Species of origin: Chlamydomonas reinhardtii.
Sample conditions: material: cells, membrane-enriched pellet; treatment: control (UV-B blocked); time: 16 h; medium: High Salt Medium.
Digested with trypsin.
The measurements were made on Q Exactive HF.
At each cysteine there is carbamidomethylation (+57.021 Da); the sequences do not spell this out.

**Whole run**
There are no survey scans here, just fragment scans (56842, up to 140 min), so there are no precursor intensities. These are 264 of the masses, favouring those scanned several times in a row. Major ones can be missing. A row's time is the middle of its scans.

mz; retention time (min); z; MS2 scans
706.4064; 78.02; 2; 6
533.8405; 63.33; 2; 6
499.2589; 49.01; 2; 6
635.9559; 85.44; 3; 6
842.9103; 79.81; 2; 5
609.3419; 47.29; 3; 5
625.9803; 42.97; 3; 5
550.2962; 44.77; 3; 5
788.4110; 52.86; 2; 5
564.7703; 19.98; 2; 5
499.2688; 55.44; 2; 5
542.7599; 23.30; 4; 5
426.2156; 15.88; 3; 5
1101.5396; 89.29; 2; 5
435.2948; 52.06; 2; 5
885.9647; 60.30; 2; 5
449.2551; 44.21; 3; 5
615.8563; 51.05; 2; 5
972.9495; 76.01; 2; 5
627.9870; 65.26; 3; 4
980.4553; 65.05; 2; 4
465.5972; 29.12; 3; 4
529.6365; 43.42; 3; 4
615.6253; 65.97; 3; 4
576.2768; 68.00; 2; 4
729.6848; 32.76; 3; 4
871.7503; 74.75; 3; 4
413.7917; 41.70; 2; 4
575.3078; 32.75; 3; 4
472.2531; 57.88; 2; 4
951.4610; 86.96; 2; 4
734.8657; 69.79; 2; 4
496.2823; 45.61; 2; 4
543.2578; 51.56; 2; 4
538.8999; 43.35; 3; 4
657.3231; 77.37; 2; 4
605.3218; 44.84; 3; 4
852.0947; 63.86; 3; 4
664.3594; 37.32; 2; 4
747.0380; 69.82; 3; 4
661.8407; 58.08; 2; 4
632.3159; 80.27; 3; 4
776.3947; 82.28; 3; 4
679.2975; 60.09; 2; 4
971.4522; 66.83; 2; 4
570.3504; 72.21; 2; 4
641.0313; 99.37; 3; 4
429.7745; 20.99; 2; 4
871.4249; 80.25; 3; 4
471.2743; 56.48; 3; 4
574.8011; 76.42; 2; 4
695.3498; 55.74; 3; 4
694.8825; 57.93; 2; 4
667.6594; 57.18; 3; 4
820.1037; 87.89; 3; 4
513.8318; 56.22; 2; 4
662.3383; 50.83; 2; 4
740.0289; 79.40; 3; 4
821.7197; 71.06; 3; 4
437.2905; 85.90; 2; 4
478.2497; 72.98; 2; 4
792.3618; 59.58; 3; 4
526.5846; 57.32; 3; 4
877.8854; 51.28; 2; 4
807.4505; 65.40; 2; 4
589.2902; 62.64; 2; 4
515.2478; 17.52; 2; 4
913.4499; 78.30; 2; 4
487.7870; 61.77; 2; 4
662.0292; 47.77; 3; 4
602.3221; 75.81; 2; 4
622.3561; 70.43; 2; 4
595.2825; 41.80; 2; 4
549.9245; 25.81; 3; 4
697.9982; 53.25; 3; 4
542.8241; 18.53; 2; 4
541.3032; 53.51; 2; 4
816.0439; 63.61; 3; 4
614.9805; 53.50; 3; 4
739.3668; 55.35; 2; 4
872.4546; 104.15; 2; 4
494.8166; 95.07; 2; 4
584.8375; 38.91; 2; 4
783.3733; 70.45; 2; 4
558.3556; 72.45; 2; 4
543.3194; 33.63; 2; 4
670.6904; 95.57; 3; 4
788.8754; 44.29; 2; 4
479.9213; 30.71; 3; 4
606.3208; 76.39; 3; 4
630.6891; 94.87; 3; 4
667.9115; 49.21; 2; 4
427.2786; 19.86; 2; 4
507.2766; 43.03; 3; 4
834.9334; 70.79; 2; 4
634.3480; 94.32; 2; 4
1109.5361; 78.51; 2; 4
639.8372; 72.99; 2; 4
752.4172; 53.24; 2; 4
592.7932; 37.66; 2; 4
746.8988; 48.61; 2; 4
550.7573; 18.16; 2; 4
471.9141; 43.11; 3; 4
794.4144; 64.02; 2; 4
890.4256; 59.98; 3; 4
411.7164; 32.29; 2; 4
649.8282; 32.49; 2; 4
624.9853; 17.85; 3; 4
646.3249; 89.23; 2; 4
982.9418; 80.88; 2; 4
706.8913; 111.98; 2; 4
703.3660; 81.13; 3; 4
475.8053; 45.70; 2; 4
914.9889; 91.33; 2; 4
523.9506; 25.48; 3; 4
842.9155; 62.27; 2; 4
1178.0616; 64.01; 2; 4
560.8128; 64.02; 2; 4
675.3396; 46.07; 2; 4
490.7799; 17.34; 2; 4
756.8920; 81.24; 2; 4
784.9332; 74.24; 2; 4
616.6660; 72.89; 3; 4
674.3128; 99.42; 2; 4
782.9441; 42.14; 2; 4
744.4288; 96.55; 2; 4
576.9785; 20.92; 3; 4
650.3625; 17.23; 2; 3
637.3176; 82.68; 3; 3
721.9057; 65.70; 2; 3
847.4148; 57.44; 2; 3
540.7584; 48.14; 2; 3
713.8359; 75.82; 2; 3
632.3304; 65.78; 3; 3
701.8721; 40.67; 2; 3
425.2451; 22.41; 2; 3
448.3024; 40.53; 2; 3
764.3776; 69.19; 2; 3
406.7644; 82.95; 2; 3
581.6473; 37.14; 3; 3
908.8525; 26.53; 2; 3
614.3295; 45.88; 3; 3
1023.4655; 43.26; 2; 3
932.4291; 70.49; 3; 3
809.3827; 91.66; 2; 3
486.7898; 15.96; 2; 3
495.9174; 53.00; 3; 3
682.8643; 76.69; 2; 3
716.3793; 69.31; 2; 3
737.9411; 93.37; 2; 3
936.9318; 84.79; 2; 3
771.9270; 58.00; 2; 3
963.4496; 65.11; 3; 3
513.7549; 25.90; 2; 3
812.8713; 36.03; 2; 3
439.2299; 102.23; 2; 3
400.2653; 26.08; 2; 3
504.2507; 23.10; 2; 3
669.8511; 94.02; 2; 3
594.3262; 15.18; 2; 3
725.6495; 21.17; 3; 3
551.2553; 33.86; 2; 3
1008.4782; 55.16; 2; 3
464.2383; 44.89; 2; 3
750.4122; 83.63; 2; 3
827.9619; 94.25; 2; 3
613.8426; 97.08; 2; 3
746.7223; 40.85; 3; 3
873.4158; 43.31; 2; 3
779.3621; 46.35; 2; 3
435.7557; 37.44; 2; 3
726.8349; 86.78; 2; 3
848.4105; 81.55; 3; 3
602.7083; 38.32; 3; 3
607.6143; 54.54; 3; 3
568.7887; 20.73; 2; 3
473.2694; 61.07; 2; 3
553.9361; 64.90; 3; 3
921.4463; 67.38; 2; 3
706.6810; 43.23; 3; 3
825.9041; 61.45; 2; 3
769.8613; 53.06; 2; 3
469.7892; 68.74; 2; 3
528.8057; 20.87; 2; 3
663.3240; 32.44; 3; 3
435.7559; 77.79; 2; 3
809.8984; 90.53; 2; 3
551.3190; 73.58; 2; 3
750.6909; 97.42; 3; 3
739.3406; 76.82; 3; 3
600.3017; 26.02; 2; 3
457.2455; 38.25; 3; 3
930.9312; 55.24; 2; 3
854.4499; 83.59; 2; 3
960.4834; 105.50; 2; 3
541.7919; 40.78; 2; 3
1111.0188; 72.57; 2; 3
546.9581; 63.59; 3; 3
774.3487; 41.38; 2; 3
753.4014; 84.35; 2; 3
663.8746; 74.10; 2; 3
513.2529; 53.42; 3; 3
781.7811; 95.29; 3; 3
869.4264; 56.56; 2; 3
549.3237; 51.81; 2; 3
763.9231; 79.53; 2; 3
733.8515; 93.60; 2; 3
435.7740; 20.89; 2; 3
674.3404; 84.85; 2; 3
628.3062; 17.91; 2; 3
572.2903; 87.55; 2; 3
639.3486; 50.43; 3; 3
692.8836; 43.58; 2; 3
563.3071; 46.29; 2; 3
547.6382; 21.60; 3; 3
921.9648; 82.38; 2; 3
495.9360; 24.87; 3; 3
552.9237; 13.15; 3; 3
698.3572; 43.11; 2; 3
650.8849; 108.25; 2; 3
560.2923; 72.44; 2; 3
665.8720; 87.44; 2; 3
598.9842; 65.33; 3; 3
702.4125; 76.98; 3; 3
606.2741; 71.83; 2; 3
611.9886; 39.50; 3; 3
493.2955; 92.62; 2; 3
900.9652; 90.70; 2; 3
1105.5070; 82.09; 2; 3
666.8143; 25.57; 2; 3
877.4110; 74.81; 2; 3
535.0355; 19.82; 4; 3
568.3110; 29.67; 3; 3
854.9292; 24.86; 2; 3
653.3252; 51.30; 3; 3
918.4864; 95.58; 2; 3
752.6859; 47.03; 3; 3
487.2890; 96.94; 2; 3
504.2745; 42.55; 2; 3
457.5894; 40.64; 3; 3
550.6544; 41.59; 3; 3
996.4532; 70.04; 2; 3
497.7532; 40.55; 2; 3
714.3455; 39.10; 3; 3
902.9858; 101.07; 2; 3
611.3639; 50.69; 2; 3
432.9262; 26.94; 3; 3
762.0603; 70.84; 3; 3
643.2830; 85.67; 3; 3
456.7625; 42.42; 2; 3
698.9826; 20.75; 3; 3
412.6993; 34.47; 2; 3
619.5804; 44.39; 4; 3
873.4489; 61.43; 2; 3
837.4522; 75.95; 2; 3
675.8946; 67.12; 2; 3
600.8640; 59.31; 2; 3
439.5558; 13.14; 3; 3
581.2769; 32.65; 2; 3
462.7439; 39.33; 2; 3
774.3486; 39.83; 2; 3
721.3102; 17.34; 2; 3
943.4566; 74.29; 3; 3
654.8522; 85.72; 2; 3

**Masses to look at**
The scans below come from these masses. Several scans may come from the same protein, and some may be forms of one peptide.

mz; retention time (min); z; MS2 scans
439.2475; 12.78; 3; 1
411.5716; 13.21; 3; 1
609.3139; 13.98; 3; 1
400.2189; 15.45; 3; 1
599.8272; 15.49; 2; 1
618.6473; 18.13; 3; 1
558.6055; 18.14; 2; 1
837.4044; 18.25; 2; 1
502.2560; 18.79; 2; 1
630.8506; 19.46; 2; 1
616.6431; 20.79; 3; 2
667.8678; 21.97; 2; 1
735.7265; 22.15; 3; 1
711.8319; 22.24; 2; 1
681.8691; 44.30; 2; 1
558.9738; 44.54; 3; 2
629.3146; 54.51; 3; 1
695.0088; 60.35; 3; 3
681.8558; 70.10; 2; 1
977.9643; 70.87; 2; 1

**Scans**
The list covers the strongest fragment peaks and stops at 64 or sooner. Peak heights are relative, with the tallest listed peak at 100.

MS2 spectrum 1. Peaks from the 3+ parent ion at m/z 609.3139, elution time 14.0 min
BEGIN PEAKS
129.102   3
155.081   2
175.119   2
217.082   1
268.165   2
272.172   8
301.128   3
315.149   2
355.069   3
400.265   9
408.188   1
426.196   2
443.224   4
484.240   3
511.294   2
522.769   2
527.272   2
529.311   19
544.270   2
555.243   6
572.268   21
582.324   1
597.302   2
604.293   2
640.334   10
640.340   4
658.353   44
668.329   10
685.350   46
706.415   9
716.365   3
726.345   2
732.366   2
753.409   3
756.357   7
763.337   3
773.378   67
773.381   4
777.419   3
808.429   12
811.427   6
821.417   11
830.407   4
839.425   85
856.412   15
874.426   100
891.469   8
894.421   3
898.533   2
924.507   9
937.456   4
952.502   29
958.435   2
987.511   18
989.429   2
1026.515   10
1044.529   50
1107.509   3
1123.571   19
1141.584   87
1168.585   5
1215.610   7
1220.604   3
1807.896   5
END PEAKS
Sequence: KGEQELPGLTDEEKPR
Match confidence: 99%
Source protein: 40S ribosomal protein S6 (CHLRE_09g400650v5, A8J1G8)
Fragment ions:
  175.119 y1
  272.172 y2
  400.265 y3
  529.311 y4
  658.353 y5
  773.378 y6
  874.426 y7
  987.511 y8
  1044.529 y9
  522.769 y9++
  1141.584 y10
  443.224 b4
  572.268 b5
  685.350 b6
  839.425 b8
  952.502 b9
  1168.585 b11
  511.294 y4-H2O
  640.340 y5-H2O
  756.357 y6-NH3
  856.412 y7-H2O
  1026.515 y9-H2O
  1123.571 y10-H2O
  426.196 b4-NH3
  555.243 b5-NH3
  668.329 b6-NH3
  821.417 b8-H2O
  544.270 a5
  811.427 a8
  155.081 PG internal
  217.082 TD internal
  268.165 LPG internal
  484.240 EEKP internal

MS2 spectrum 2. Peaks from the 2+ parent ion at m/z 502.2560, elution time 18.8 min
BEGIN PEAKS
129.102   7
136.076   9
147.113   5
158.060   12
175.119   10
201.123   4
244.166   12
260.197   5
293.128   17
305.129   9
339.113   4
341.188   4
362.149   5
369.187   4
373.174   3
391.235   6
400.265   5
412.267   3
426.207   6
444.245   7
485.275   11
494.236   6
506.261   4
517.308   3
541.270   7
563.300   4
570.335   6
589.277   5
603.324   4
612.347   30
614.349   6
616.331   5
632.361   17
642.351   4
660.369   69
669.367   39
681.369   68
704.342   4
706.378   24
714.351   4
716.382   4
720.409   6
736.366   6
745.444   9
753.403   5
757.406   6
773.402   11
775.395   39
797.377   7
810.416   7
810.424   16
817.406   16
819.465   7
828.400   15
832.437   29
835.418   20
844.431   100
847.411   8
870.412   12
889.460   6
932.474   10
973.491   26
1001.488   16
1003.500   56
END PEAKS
Sequence: APETVDFPK
Match confidence: 90%
Source protein: Pherophorin-C6 protein (Q3HTK1)
Fragment ions:
  147.113 y1
  244.166 y2
  391.235 y3
  506.261 y4
  706.378 y6
  835.418 y7
  932.474 y8
  129.102 y1-H2O
  817.406 y7-H2O

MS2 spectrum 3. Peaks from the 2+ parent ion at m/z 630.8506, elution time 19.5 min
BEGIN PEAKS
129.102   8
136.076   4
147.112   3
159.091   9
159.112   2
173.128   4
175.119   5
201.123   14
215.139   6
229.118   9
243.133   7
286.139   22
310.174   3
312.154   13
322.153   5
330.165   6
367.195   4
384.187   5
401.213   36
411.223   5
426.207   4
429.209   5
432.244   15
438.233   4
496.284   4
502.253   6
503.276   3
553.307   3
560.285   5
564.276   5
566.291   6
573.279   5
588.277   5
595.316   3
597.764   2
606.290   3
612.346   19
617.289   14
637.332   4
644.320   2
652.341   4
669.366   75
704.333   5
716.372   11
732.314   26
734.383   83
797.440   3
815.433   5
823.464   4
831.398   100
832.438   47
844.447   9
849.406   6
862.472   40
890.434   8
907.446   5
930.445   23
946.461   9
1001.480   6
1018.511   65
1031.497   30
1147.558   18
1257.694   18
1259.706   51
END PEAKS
Sequence: [+27.9949]-SIGIKPAGAAGYK
Match confidence: 85%
Source protein: Pherophorin-C6 protein (Q3HTK1)
Fragment ions:
  147.112 y1
  310.174 y2
  367.195 y3
  438.233 y4
  566.291 y6
  637.332 y7
  734.383 y8
  862.472 y9
  229.118 b2
  286.139 b3
  823.464 b9
  129.102 y1-H2O
  201.123 a2
  136.076 imm(Y)

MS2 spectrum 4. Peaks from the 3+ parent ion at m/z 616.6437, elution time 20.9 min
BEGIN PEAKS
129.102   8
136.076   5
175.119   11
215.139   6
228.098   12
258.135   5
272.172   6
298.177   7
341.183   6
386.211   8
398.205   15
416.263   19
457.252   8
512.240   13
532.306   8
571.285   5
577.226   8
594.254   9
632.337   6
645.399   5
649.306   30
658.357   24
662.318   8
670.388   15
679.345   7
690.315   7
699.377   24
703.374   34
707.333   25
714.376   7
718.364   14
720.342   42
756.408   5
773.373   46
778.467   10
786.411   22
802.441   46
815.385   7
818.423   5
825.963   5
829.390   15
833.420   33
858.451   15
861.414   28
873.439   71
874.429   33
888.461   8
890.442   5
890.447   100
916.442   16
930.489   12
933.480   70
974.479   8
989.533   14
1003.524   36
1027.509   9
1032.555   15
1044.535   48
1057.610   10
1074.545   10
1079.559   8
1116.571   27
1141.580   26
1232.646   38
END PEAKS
Against scan 1, this peptide measures about 21.99 Da heavier. The peaks in common include scan 1's y1, y2, y5, y6, y7, y9 and y10. Moved by the same mass: that scan's b5 to 594.254, b6 to 707.333, b8 to 861.414, b9 to 974.479.
Sequence: KGEQELPGLTDEEKPR + a sodium ion in place of a proton (+21.982 Da) (site open)
Match confidence: 90%
Source protein: 40S ribosomal protein S6 (CHLRE_09g400650v5, A8J1G8)
Fragment ions:
  175.119 y1
  272.172 y2
  658.357 y5
  773.373 y6
  874.429 y7
  1044.535 y9
  1141.580 y10
  571.285 y10++
  594.254 b5
  707.333 b6
  861.414 b8
  974.479 b9
  1027.509 y9-NH3
  577.226 b5-NH3
  690.315 b6-NH3

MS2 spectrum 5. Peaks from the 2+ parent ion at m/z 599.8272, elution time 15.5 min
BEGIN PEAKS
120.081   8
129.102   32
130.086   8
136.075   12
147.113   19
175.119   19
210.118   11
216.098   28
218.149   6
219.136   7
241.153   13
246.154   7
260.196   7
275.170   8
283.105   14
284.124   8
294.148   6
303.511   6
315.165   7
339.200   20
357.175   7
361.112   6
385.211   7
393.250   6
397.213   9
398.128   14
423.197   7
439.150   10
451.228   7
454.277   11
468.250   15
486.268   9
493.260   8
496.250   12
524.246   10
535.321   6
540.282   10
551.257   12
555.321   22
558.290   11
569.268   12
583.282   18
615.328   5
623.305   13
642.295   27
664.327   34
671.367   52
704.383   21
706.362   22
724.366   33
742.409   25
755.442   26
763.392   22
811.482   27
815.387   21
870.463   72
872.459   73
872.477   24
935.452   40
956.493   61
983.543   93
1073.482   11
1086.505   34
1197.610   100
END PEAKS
Sequence: SQLDTVTGHLK
Match confidence: 99%
Source protein: peptidyl-tRNA hydrolase (CHLRE_17g747297v5, A0A2K3CS54)
Fragment ions:
  147.113 y1
  260.196 y2
  454.277 y4
  555.321 y5
  755.442 y7
  870.463 y8
  983.543 y9
  216.098 b2
  129.102 y1-H2O
  130.086 y1-NH3
  357.175 QLD internal

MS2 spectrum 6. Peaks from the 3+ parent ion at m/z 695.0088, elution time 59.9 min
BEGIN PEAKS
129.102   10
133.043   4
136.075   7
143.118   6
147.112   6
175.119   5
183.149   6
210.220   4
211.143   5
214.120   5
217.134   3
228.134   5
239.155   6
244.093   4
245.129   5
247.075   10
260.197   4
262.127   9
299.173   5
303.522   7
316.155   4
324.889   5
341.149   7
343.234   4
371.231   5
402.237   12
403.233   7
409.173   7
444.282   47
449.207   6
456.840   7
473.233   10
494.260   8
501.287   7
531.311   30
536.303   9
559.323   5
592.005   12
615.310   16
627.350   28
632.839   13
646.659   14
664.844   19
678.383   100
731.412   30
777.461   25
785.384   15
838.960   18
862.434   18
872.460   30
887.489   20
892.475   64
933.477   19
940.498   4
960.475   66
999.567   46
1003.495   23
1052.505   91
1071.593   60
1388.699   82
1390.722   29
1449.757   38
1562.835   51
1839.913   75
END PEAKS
Sequence: KIEFNVNDACDVFSPSLK
Match confidence: 99%
Source protein: Pherophorin-C6 protein (Q3HTK1)
Fragment ions:
  147.112 y1
  260.197 y2
  444.282 y4
  531.311 y5
  678.383 y6
  777.461 y7
  892.475 y8
  1052.505 y9
  371.231 b3
  731.412 b6
  960.475 b8
  129.102 y1-H2O
  615.310 b5-NH3
  343.234 a3
  133.043 imm(C(cam))

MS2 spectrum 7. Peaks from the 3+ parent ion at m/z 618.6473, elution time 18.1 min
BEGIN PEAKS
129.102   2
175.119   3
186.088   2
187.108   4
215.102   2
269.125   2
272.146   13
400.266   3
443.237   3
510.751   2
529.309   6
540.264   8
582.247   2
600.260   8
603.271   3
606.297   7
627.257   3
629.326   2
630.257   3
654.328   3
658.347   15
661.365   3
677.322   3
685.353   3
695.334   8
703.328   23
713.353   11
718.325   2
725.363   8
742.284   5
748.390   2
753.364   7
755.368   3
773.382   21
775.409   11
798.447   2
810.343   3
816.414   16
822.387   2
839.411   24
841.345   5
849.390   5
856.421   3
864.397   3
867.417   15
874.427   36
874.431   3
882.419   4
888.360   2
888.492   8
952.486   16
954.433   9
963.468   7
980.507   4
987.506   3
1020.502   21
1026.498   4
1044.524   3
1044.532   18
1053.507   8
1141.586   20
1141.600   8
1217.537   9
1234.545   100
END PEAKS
Against scan 1, the neutral mass is about 28.00 Da heavier. The peaks in common include that scan's y3, y4, y5, y6, y7, y8, y9 and y10. Shifted by that mass: that scan's b5 to 600.260, b6 to 713.353, b8 to 867.417, b9 to 980.507.
Sequence: [+27.9949]-KGEQELPGLTDEEKPR
Match confidence: 65%
Source protein: 40S ribosomal protein S6 (CHLRE_09g400650v5, A8J1G8), if the peptide is right
Fragment ions:
  175.119 y1
  400.266 y3
  529.309 y4
  658.347 y5
  773.382 y6
  874.427 y7
  987.506 y8
  1044.532 y9
  1141.586 y10
  600.260 b5
  713.353 b6
  867.417 b8
  980.507 b9
  755.368 y6-H2O
  856.421 y7-H2O
  582.247 b5-H2O
  695.334 b6-H2O
  963.468 b9-NH3
  129.102 a1
  685.353 a6

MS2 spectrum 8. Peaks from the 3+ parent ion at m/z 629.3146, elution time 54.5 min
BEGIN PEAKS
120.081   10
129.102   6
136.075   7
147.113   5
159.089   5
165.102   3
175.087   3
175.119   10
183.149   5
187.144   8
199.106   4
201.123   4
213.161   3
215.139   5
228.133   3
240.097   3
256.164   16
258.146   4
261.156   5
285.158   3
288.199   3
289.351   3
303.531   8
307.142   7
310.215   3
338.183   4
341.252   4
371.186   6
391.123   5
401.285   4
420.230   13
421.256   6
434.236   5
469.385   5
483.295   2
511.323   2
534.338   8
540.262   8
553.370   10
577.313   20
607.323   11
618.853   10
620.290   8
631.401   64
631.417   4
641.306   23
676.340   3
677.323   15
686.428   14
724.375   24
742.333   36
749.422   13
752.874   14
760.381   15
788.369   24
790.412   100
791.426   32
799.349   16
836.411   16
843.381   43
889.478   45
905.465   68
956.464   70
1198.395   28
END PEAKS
Sequence: TLYM[+15.9949]SAGQINCPIVFR
Match confidence: 90%
Source protein: Pyruvate dehydrogenase E1 component subunit beta (CHLRE_16g677026v5, A8JBC6)
Fragment ions:
  175.119 y1
  421.256 y3
  534.338 y4
  631.401 y5
  791.426 y6
  905.465 y7
  836.411 y14++
  215.139 b2
  187.144 a2
  310.215 PIV internal
  120.081 imm(F)
  136.075 imm(Y)

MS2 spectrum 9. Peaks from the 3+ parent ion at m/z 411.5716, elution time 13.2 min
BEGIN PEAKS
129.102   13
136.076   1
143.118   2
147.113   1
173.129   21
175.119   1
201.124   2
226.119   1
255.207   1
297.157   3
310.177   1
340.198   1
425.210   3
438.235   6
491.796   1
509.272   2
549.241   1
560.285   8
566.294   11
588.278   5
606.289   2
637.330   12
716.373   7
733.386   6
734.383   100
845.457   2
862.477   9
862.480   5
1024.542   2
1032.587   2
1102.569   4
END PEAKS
Compared with scan 3, the neutral mass is about 27.99 Da lighter. The peaks in common include that scan's y1, y2, y4, y6, y7, y8 and y9. Moved by the same mass: that scan's b2 to 201.124.
Sequence: SIGIKPAGAAGYK
Match confidence: 99%
Source protein: Pherophorin-C6 protein (Q3HTK1)
Fragment ions:
  147.113 y1
  310.177 y2
  438.235 y4
  509.272 y5
  566.294 y6
  637.330 y7
  734.383 y8
  862.477 y9
  1032.587 y11
  201.124 b2
  129.102 y1-H2O
  845.457 y9-NH3
  173.129 a2
  226.119 PAG internal
  297.157 PAGA internal
  136.076 imm(Y)

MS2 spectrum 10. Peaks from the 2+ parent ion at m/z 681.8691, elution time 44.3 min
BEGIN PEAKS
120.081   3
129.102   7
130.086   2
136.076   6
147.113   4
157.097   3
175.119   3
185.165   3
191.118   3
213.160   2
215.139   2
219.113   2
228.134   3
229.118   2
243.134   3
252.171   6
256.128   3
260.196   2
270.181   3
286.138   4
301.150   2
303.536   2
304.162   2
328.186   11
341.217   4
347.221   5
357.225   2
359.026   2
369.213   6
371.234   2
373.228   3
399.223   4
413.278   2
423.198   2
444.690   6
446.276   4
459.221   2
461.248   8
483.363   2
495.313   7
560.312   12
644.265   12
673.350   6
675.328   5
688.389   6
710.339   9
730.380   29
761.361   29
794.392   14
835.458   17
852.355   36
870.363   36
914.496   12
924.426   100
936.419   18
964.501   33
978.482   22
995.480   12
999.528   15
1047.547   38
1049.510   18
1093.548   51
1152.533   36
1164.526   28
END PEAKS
Sequence: [+27.9949]-KLEEFNNLVTK
Match confidence: 50%
Runners-up: K[+27.9949]LEEFNNLVTK (40%)
Too few site-determining ions to place the modification firmly.
Source protein: Uncharacterized protein (CHLRE_16g680000v5, A8J3U9)
Fragment ions under the best match:
  147.113 y1
  688.389 y6
  835.458 y7
  964.501 y8
  1093.548 y9
  157.097 b1
  270.181 b2
  399.223 b3
  675.328 b5
  130.086 y1-NH3
  252.171 b2-H2O
  129.102 a1
  371.234 a3
  673.350 parent-NH3++
  120.081 imm(F)

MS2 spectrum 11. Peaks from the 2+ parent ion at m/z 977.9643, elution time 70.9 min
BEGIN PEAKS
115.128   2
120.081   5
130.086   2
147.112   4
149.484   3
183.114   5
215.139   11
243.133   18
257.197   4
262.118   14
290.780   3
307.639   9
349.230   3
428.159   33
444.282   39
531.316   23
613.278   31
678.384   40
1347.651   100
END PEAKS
Against scan 6, the neutral mass is about 128.09 Da lighter. Recurring here: scan 6's y1, y4, y5 and y6. Moved by the same mass: scan 6's b3 to 243.133 (b2 here).
Sequence: IEFNVNDACDVFSPSLK
Match confidence: 90%
Source protein: Pherophorin-C6 protein (Q3HTK1)
Fragment ions:
  147.112 y1
  444.282 y4
  531.316 y5
  678.384 y6
  243.133 b2
  130.086 y1-NH3
  215.139 a2
  262.118 FN internal
  120.081 imm(F)

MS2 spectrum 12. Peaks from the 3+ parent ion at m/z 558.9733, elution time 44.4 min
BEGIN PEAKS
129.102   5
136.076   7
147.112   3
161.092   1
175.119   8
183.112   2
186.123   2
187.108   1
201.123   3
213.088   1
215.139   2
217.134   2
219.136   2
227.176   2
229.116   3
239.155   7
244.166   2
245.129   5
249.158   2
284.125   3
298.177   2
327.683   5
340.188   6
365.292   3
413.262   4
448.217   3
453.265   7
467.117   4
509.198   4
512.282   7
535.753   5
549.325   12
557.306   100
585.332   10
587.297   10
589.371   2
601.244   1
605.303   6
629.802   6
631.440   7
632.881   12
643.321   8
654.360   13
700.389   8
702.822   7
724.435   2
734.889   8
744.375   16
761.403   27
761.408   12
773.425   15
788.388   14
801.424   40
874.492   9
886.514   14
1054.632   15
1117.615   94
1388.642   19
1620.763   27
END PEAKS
Sequence: RLATDPFLPDAFRR
Match confidence: 90%
Source protein: Uncharacterized protein (CHLRE_16g680000v5, A8J3U9)
Fragment ions:
  175.119 y1
  549.325 y4
  761.408 y6
  874.492 y7
  557.306 b5
  654.360 b6
  327.683 b6++
  801.424 b7
  744.375 y6-NH3
  284.125 PDA internal
  587.297 PDAFR internal

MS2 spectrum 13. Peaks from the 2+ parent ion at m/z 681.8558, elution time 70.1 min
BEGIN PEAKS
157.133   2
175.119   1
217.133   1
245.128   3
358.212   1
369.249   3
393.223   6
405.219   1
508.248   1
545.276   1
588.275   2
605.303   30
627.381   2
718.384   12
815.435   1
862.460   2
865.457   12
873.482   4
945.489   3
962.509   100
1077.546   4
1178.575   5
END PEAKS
Sequence: LATDPFLPDAFR
Match confidence: 99%
Source protein: Uncharacterized protein (CHLRE_16g680000v5, A8J3U9)
Fragment ions:
  175.119 y1
  393.223 y3
  508.248 y4
  605.303 y5
  718.384 y6
  865.457 y7
  962.509 y8
  1077.546 y9
  1178.575 y10
  588.275 y5-NH3
  945.489 y8-NH3
  157.133 a2
  217.133 PF-CO internal
  245.128 PF internal
  358.212 PFL internal

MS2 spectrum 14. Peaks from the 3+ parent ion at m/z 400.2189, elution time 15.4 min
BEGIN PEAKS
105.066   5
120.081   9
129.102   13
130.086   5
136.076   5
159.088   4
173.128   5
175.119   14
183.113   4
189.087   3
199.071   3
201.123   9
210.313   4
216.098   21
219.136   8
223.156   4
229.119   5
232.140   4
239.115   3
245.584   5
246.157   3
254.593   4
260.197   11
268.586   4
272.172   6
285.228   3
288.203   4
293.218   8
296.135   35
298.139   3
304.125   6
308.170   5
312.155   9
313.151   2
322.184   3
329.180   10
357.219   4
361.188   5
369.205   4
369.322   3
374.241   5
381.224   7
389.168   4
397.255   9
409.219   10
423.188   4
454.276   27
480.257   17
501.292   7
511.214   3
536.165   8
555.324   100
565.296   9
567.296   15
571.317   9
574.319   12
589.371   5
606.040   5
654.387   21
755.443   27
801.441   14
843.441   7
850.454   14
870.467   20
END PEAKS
Same neutral mass as scan 5, at another charge and at about the same time. Shared peaks include scan 5's b2, y2, y4, y5, y7 and y8.
Sequence: SQLDTVTGHLK
Match confidence: 99%
Source protein: peptidyl-tRNA hydrolase (CHLRE_17g747297v5, A0A2K3CS54)
Fragment ions:
  260.197 y2
  397.255 y3
  454.276 y4
  555.324 y5
  654.387 y6
  755.443 y7
  870.467 y8
  216.098 b2
  329.180 b3
  129.102 y1-H2O
  130.086 y1-NH3
  199.071 b2-NH3
  312.155 b3-NH3
  173.128 TV-CO internal
  183.113 TV-H2O internal
  201.123 TV internal
  229.119 LD internal
  296.135 TGH internal
  308.170 GHL internal
  409.219 TGHL internal

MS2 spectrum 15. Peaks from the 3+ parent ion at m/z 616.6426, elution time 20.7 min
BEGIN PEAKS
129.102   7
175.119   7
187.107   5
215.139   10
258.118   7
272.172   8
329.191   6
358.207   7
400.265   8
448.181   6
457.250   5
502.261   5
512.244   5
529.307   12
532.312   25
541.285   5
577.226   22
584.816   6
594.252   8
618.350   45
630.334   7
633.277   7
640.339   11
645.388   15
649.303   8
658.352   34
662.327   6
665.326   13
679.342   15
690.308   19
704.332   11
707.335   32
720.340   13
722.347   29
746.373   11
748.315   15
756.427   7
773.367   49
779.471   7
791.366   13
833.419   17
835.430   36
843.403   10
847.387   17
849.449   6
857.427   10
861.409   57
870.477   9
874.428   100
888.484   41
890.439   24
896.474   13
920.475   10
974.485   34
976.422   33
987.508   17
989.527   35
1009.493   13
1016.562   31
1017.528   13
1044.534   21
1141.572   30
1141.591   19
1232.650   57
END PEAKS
The same precursor as scan 4 and at about the same time. Recurring here: scan 4's b8, b9, y1, y2, y5, y7, y9 and y10.
Sequence: KGEQELPGLTDEEKPR with a sodium ion in place of a proton (+21.982 Da) (unlocalised)
Match confidence: 90%
Source protein: 40S ribosomal protein S6 (CHLRE_09g400650v5, A8J1G8)
Fragment ions:
  175.119 y1
  272.172 y2
  400.265 y3
  529.307 y4
  658.352 y5
  874.428 y7
  987.508 y8
  1044.534 y9
  1141.591 y10
  594.252 b5
  707.335 b6
  861.409 b8
  974.485 b9
  640.339 y5-H2O
  577.226 b5-NH3
  690.308 b6-NH3
  843.403 b8-H2O
  679.342 a6
  833.419 a8

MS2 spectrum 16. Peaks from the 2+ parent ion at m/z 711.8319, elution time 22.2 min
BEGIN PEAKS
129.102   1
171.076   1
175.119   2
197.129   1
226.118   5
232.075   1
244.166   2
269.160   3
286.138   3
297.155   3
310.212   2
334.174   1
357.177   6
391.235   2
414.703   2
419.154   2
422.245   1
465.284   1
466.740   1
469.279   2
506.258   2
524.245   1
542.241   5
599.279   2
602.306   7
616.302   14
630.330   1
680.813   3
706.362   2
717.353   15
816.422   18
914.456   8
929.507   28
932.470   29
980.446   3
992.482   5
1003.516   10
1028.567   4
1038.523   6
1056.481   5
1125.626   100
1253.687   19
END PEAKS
Compared with scan 2, this peptide measures about 419.15 Da heavier. Recurring here: that scan's y2, y3, y4 and y8.
Sequence: STACAPETVDFPK
Match confidence: 90%
Source protein: Pherophorin-C6 protein (Q3HTK1)
Fragment ions:
  244.166 y2
  391.235 y3
  506.258 y4
  932.470 y8
  466.740 y8++
  1003.516 y9
  129.102 y1-H2O
  914.456 y8-H2O
  171.076 b2-H2O
Probably mixed in: APGAPVLVTPGSEAR (2+, m/z 711.39): y1 175.119, b3 226.118, b4 297.155, y6 616.302, y7 717.353, y8 816.422, y9 929.507, y10 1028.567, y11 1125.626, y13 1253.687

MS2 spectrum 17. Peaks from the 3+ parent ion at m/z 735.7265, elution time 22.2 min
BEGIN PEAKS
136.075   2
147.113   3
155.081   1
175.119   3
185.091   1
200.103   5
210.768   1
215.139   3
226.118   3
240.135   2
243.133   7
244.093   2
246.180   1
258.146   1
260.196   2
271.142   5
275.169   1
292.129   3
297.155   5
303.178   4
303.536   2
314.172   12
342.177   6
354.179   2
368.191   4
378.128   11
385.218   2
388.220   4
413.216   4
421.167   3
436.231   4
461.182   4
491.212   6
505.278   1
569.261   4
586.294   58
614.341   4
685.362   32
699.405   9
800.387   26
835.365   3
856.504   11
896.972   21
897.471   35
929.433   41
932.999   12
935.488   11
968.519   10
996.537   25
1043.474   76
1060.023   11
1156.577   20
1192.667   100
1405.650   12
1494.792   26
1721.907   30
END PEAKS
Sequence: AGAAAAAGGIGSSAPVPRPQEELK
Match confidence: 90%
Source protein: peptidyl-tRNA hydrolase (CHLRE_17g747297v5, A0A2K3CS54)
Fragment ions:
  147.113 y1
  260.196 y2
  996.537 y8
  1192.667 y10
  1494.792 y14
  1721.907 y17
  896.972 y18++
  200.103 b3
  271.142 b4
  342.177 b5
  413.216 b6
  385.218 a6
  240.135 IGS-H2O internal
  258.146 IGS internal
  897.471 y18++ isotope

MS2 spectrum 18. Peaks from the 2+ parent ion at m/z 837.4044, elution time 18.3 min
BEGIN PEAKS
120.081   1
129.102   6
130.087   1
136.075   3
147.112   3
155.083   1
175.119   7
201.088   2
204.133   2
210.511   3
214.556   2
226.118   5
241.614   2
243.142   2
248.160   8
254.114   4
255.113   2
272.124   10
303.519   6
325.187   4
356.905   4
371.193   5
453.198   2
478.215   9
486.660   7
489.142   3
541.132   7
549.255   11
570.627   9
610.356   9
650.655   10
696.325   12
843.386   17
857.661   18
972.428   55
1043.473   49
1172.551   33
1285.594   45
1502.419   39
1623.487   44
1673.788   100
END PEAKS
Sequence: TSTVNKAEFFADDTK
Match confidence: 99%
Source protein: Pherophorin-C6 protein (Q3HTK1)
Fragment ions:
  147.112 y1
  248.160 y2
  478.215 y4
  549.255 y5
  696.325 y6
  843.386 y7
  972.428 y8
  1043.473 y9
  1285.594 y11
  129.102 y1-H2O
  130.087 y1-NH3
  272.124 b3-H2O
  371.193 b4-H2O
  201.088 AE internal
  120.081 imm(F)

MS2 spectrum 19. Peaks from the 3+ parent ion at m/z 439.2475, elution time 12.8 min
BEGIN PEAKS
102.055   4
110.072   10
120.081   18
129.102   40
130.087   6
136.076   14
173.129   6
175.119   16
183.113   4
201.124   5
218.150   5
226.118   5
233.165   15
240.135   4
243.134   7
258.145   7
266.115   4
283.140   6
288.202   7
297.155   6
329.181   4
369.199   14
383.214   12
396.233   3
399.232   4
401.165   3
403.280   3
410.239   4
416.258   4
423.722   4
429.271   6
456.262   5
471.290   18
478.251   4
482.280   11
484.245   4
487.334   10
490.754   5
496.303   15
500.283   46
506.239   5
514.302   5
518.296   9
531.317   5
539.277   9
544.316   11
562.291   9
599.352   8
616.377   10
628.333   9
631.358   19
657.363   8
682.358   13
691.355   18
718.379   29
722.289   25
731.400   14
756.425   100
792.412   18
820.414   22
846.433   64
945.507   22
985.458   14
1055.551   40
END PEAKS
Sequence: KLEVDDEAKLR
Match confidence: 95%
Source protein: 40S ribosomal protein S6 (CHLRE_09g400650v5, A8J1G8)
Fragment ions:
  175.119 y1
  288.202 y2
  487.334 y4
  616.377 y5
  731.400 y6
  846.433 y7
  423.722 y7++
  945.507 y8
  599.352 y5-NH3
  102.055 imm(E)

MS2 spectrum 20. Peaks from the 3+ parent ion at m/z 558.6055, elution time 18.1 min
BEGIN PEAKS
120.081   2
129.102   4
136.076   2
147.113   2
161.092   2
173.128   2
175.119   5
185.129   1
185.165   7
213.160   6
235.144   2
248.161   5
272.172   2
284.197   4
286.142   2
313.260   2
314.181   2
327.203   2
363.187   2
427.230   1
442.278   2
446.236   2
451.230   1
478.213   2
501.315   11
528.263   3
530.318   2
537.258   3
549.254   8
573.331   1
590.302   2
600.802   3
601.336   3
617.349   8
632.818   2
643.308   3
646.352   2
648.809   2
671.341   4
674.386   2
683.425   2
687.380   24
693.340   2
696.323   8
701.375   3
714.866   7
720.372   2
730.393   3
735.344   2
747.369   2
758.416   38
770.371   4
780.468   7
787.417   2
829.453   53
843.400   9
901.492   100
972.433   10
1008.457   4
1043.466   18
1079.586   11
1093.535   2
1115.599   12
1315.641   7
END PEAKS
Same neutral mass as scan 18, at another charge and at about the same time. Shared peaks include that scan's y1, y2, y4, y5, y6, y7, y8 and y9.
Sequence: TSTVNKAEFFADDTK
Match confidence: 99%
Source protein: Pherophorin-C6 protein (Q3HTK1)
Fragment ions:
  147.113 y1
  248.161 y2
  363.187 y3
  478.213 y4
  549.254 y5
  696.323 y6
  843.400 y7
  972.433 y8
  1043.466 y9
  643.308 y11++
  129.102 y1-H2O
  161.092 a2
  120.081 imm(F)

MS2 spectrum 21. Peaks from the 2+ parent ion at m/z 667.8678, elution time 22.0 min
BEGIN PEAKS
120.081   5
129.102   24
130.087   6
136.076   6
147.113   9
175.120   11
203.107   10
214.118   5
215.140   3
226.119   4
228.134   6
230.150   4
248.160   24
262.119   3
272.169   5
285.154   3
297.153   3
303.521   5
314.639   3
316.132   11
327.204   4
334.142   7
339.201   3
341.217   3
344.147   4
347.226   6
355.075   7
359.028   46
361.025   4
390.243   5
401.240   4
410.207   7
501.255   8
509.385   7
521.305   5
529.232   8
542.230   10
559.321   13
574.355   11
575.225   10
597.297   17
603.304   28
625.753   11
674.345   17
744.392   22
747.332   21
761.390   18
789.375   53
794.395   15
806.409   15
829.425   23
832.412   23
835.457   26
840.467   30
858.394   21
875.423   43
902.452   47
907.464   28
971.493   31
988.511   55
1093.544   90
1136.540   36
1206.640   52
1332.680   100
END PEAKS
Sequence: KLEEFNNLVTK
Match confidence: 99%
Source protein: Uncharacterized protein (CHLRE_16g680000v5, A8J3U9)
Fragment ions:
  147.113 y1
  248.160 y2
  347.226 y3
  574.355 y5
  835.457 y7
  1093.544 y9
  1206.640 y10
  761.390 b6
  875.423 b7
  988.511 b8
  129.102 y1-H2O
  130.087 y1-NH3
  230.150 y2-H2O
  858.394 b7-NH3
  971.493 b8-NH3
  327.204 NLV internal
  120.081 imm(F)

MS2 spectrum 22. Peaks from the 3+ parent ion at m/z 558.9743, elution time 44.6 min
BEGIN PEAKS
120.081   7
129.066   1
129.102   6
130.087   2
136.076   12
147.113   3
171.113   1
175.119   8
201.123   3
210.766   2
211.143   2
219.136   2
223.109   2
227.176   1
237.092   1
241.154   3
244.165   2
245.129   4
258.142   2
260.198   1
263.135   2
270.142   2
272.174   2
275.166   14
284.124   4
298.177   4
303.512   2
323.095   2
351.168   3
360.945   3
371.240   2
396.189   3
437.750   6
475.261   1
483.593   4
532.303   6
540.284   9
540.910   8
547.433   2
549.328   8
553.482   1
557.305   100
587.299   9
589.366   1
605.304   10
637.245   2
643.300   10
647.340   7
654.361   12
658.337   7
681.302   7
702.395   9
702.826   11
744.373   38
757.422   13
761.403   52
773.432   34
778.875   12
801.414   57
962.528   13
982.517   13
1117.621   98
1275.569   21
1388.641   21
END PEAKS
Same precursor as scan 12 and at about the same time. Shared peaks include scan 12's b5, b6, b7, y1, y4 and y6.
Sequence: RLATDPFLPDAFRR
Match confidence: 90%
Source protein: Uncharacterized protein (CHLRE_16g680000v5, A8J3U9)
Fragment ions:
  175.119 y1
  549.328 y4
  275.166 y4++
  761.403 y6
  437.750 y7++
  557.305 b5
  654.361 b6
  801.414 b7
  532.303 y4-NH3
  744.373 y6-NH3
  540.284 b5-NH3
  773.432 a7
  211.143 LP internal
  245.129 PF internal
  284.124 PDA internal
  120.081 imm(F)

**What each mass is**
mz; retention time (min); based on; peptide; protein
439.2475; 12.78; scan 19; KLEVDDEAKLR; 40S ribosomal protein S6 (A8J1G8)
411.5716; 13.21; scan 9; SIGIKPAGAAGYK; Pherophorin-C6 protein (Q3HTK1)
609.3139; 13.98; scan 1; KGEQELPGLTDEEKPR; 40S ribosomal protein S6 (A8J1G8)
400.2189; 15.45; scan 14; SQLDTVTGHLK; peptidyl-tRNA hydrolase (A0A2K3CS54)
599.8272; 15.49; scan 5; SQLDTVTGHLK; peptidyl-tRNA hydrolase (A0A2K3CS54)
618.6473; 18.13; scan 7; [+27.9949]-KGEQELPGLTDEEKPR (uncertain); 40S ribosomal protein S6 (A8J1G8), if the peptide is right
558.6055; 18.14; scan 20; TSTVNKAEFFADDTK; Pherophorin-C6 protein (Q3HTK1)
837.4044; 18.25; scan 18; TSTVNKAEFFADDTK; Pherophorin-C6 protein (Q3HTK1)
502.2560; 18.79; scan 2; APETVDFPK; Pherophorin-C6 protein (Q3HTK1)
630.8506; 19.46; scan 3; [+27.9949]-SIGIKPAGAAGYK; Pherophorin-C6 protein (Q3HTK1)
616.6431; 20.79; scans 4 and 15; KGEQELPGLTDEEKPR plus a sodium ion in place of a proton (+21.982 Da), site not determined; 40S ribosomal protein S6 (A8J1G8)
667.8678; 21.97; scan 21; KLEEFNNLVTK; Uncharacterized protein (A8J3U9)
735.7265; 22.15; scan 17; AGAAAAAGGIGSSAPVPRPQEELK; peptidyl-tRNA hydrolase (A0A2K3CS54)
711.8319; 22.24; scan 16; STACAPETVDFPK; Pherophorin-C6 protein (Q3HTK1)
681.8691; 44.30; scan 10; [+27.9949]-KLEEFNNLVTK (site uncertain); Uncharacterized protein (A8J3U9)
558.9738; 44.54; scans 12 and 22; RLATDPFLPDAFRR; Uncharacterized protein (A8J3U9)
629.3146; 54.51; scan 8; TLYM[+15.9949]SAGQINCPIVFR; Pyruvate dehydrogenase E1 component subunit beta (A8JBC6)
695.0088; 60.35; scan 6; KIEFNVNDACDVFSPSLK; Pherophorin-C6 protein (Q3HTK1)
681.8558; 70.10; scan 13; LATDPFLPDAFR; Uncharacterized protein (A8J3U9)
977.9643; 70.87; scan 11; IEFNVNDACDVFSPSLK; Pherophorin-C6 protein (Q3HTK1)

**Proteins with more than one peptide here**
- Scans 1, 4, 15 and 19: 2 peptides of 40S ribosomal protein S6 (CHLRE_09g400650v5, A8J1G8). These scans cover residues 15-25 and 118-133 of its 248 residues. Scan 7 may belong here too.
- Scans 2, 3, 6, 9, 11, 16, 18 and 20: 6 peptides of Pherophorin-C6 protein (Q3HTK1). These scans cover residues 78-95, 335-347, 397-411 and 417-429 of its 501 residues.
- Scans 5, 14 and 17: 2 peptides of peptidyl-tRNA hydrolase (CHLRE_17g747297v5, A0A2K3CS54). These scans cover residues 53-76 and 177-187 of its 189 residues.
- Scans 10, 12, 13, 21 and 22: 3 peptides of Uncharacterized protein (CHLRE_16g680000v5, A8J3U9). These scans cover residues 92-105 and 217-227 of its 233 residues.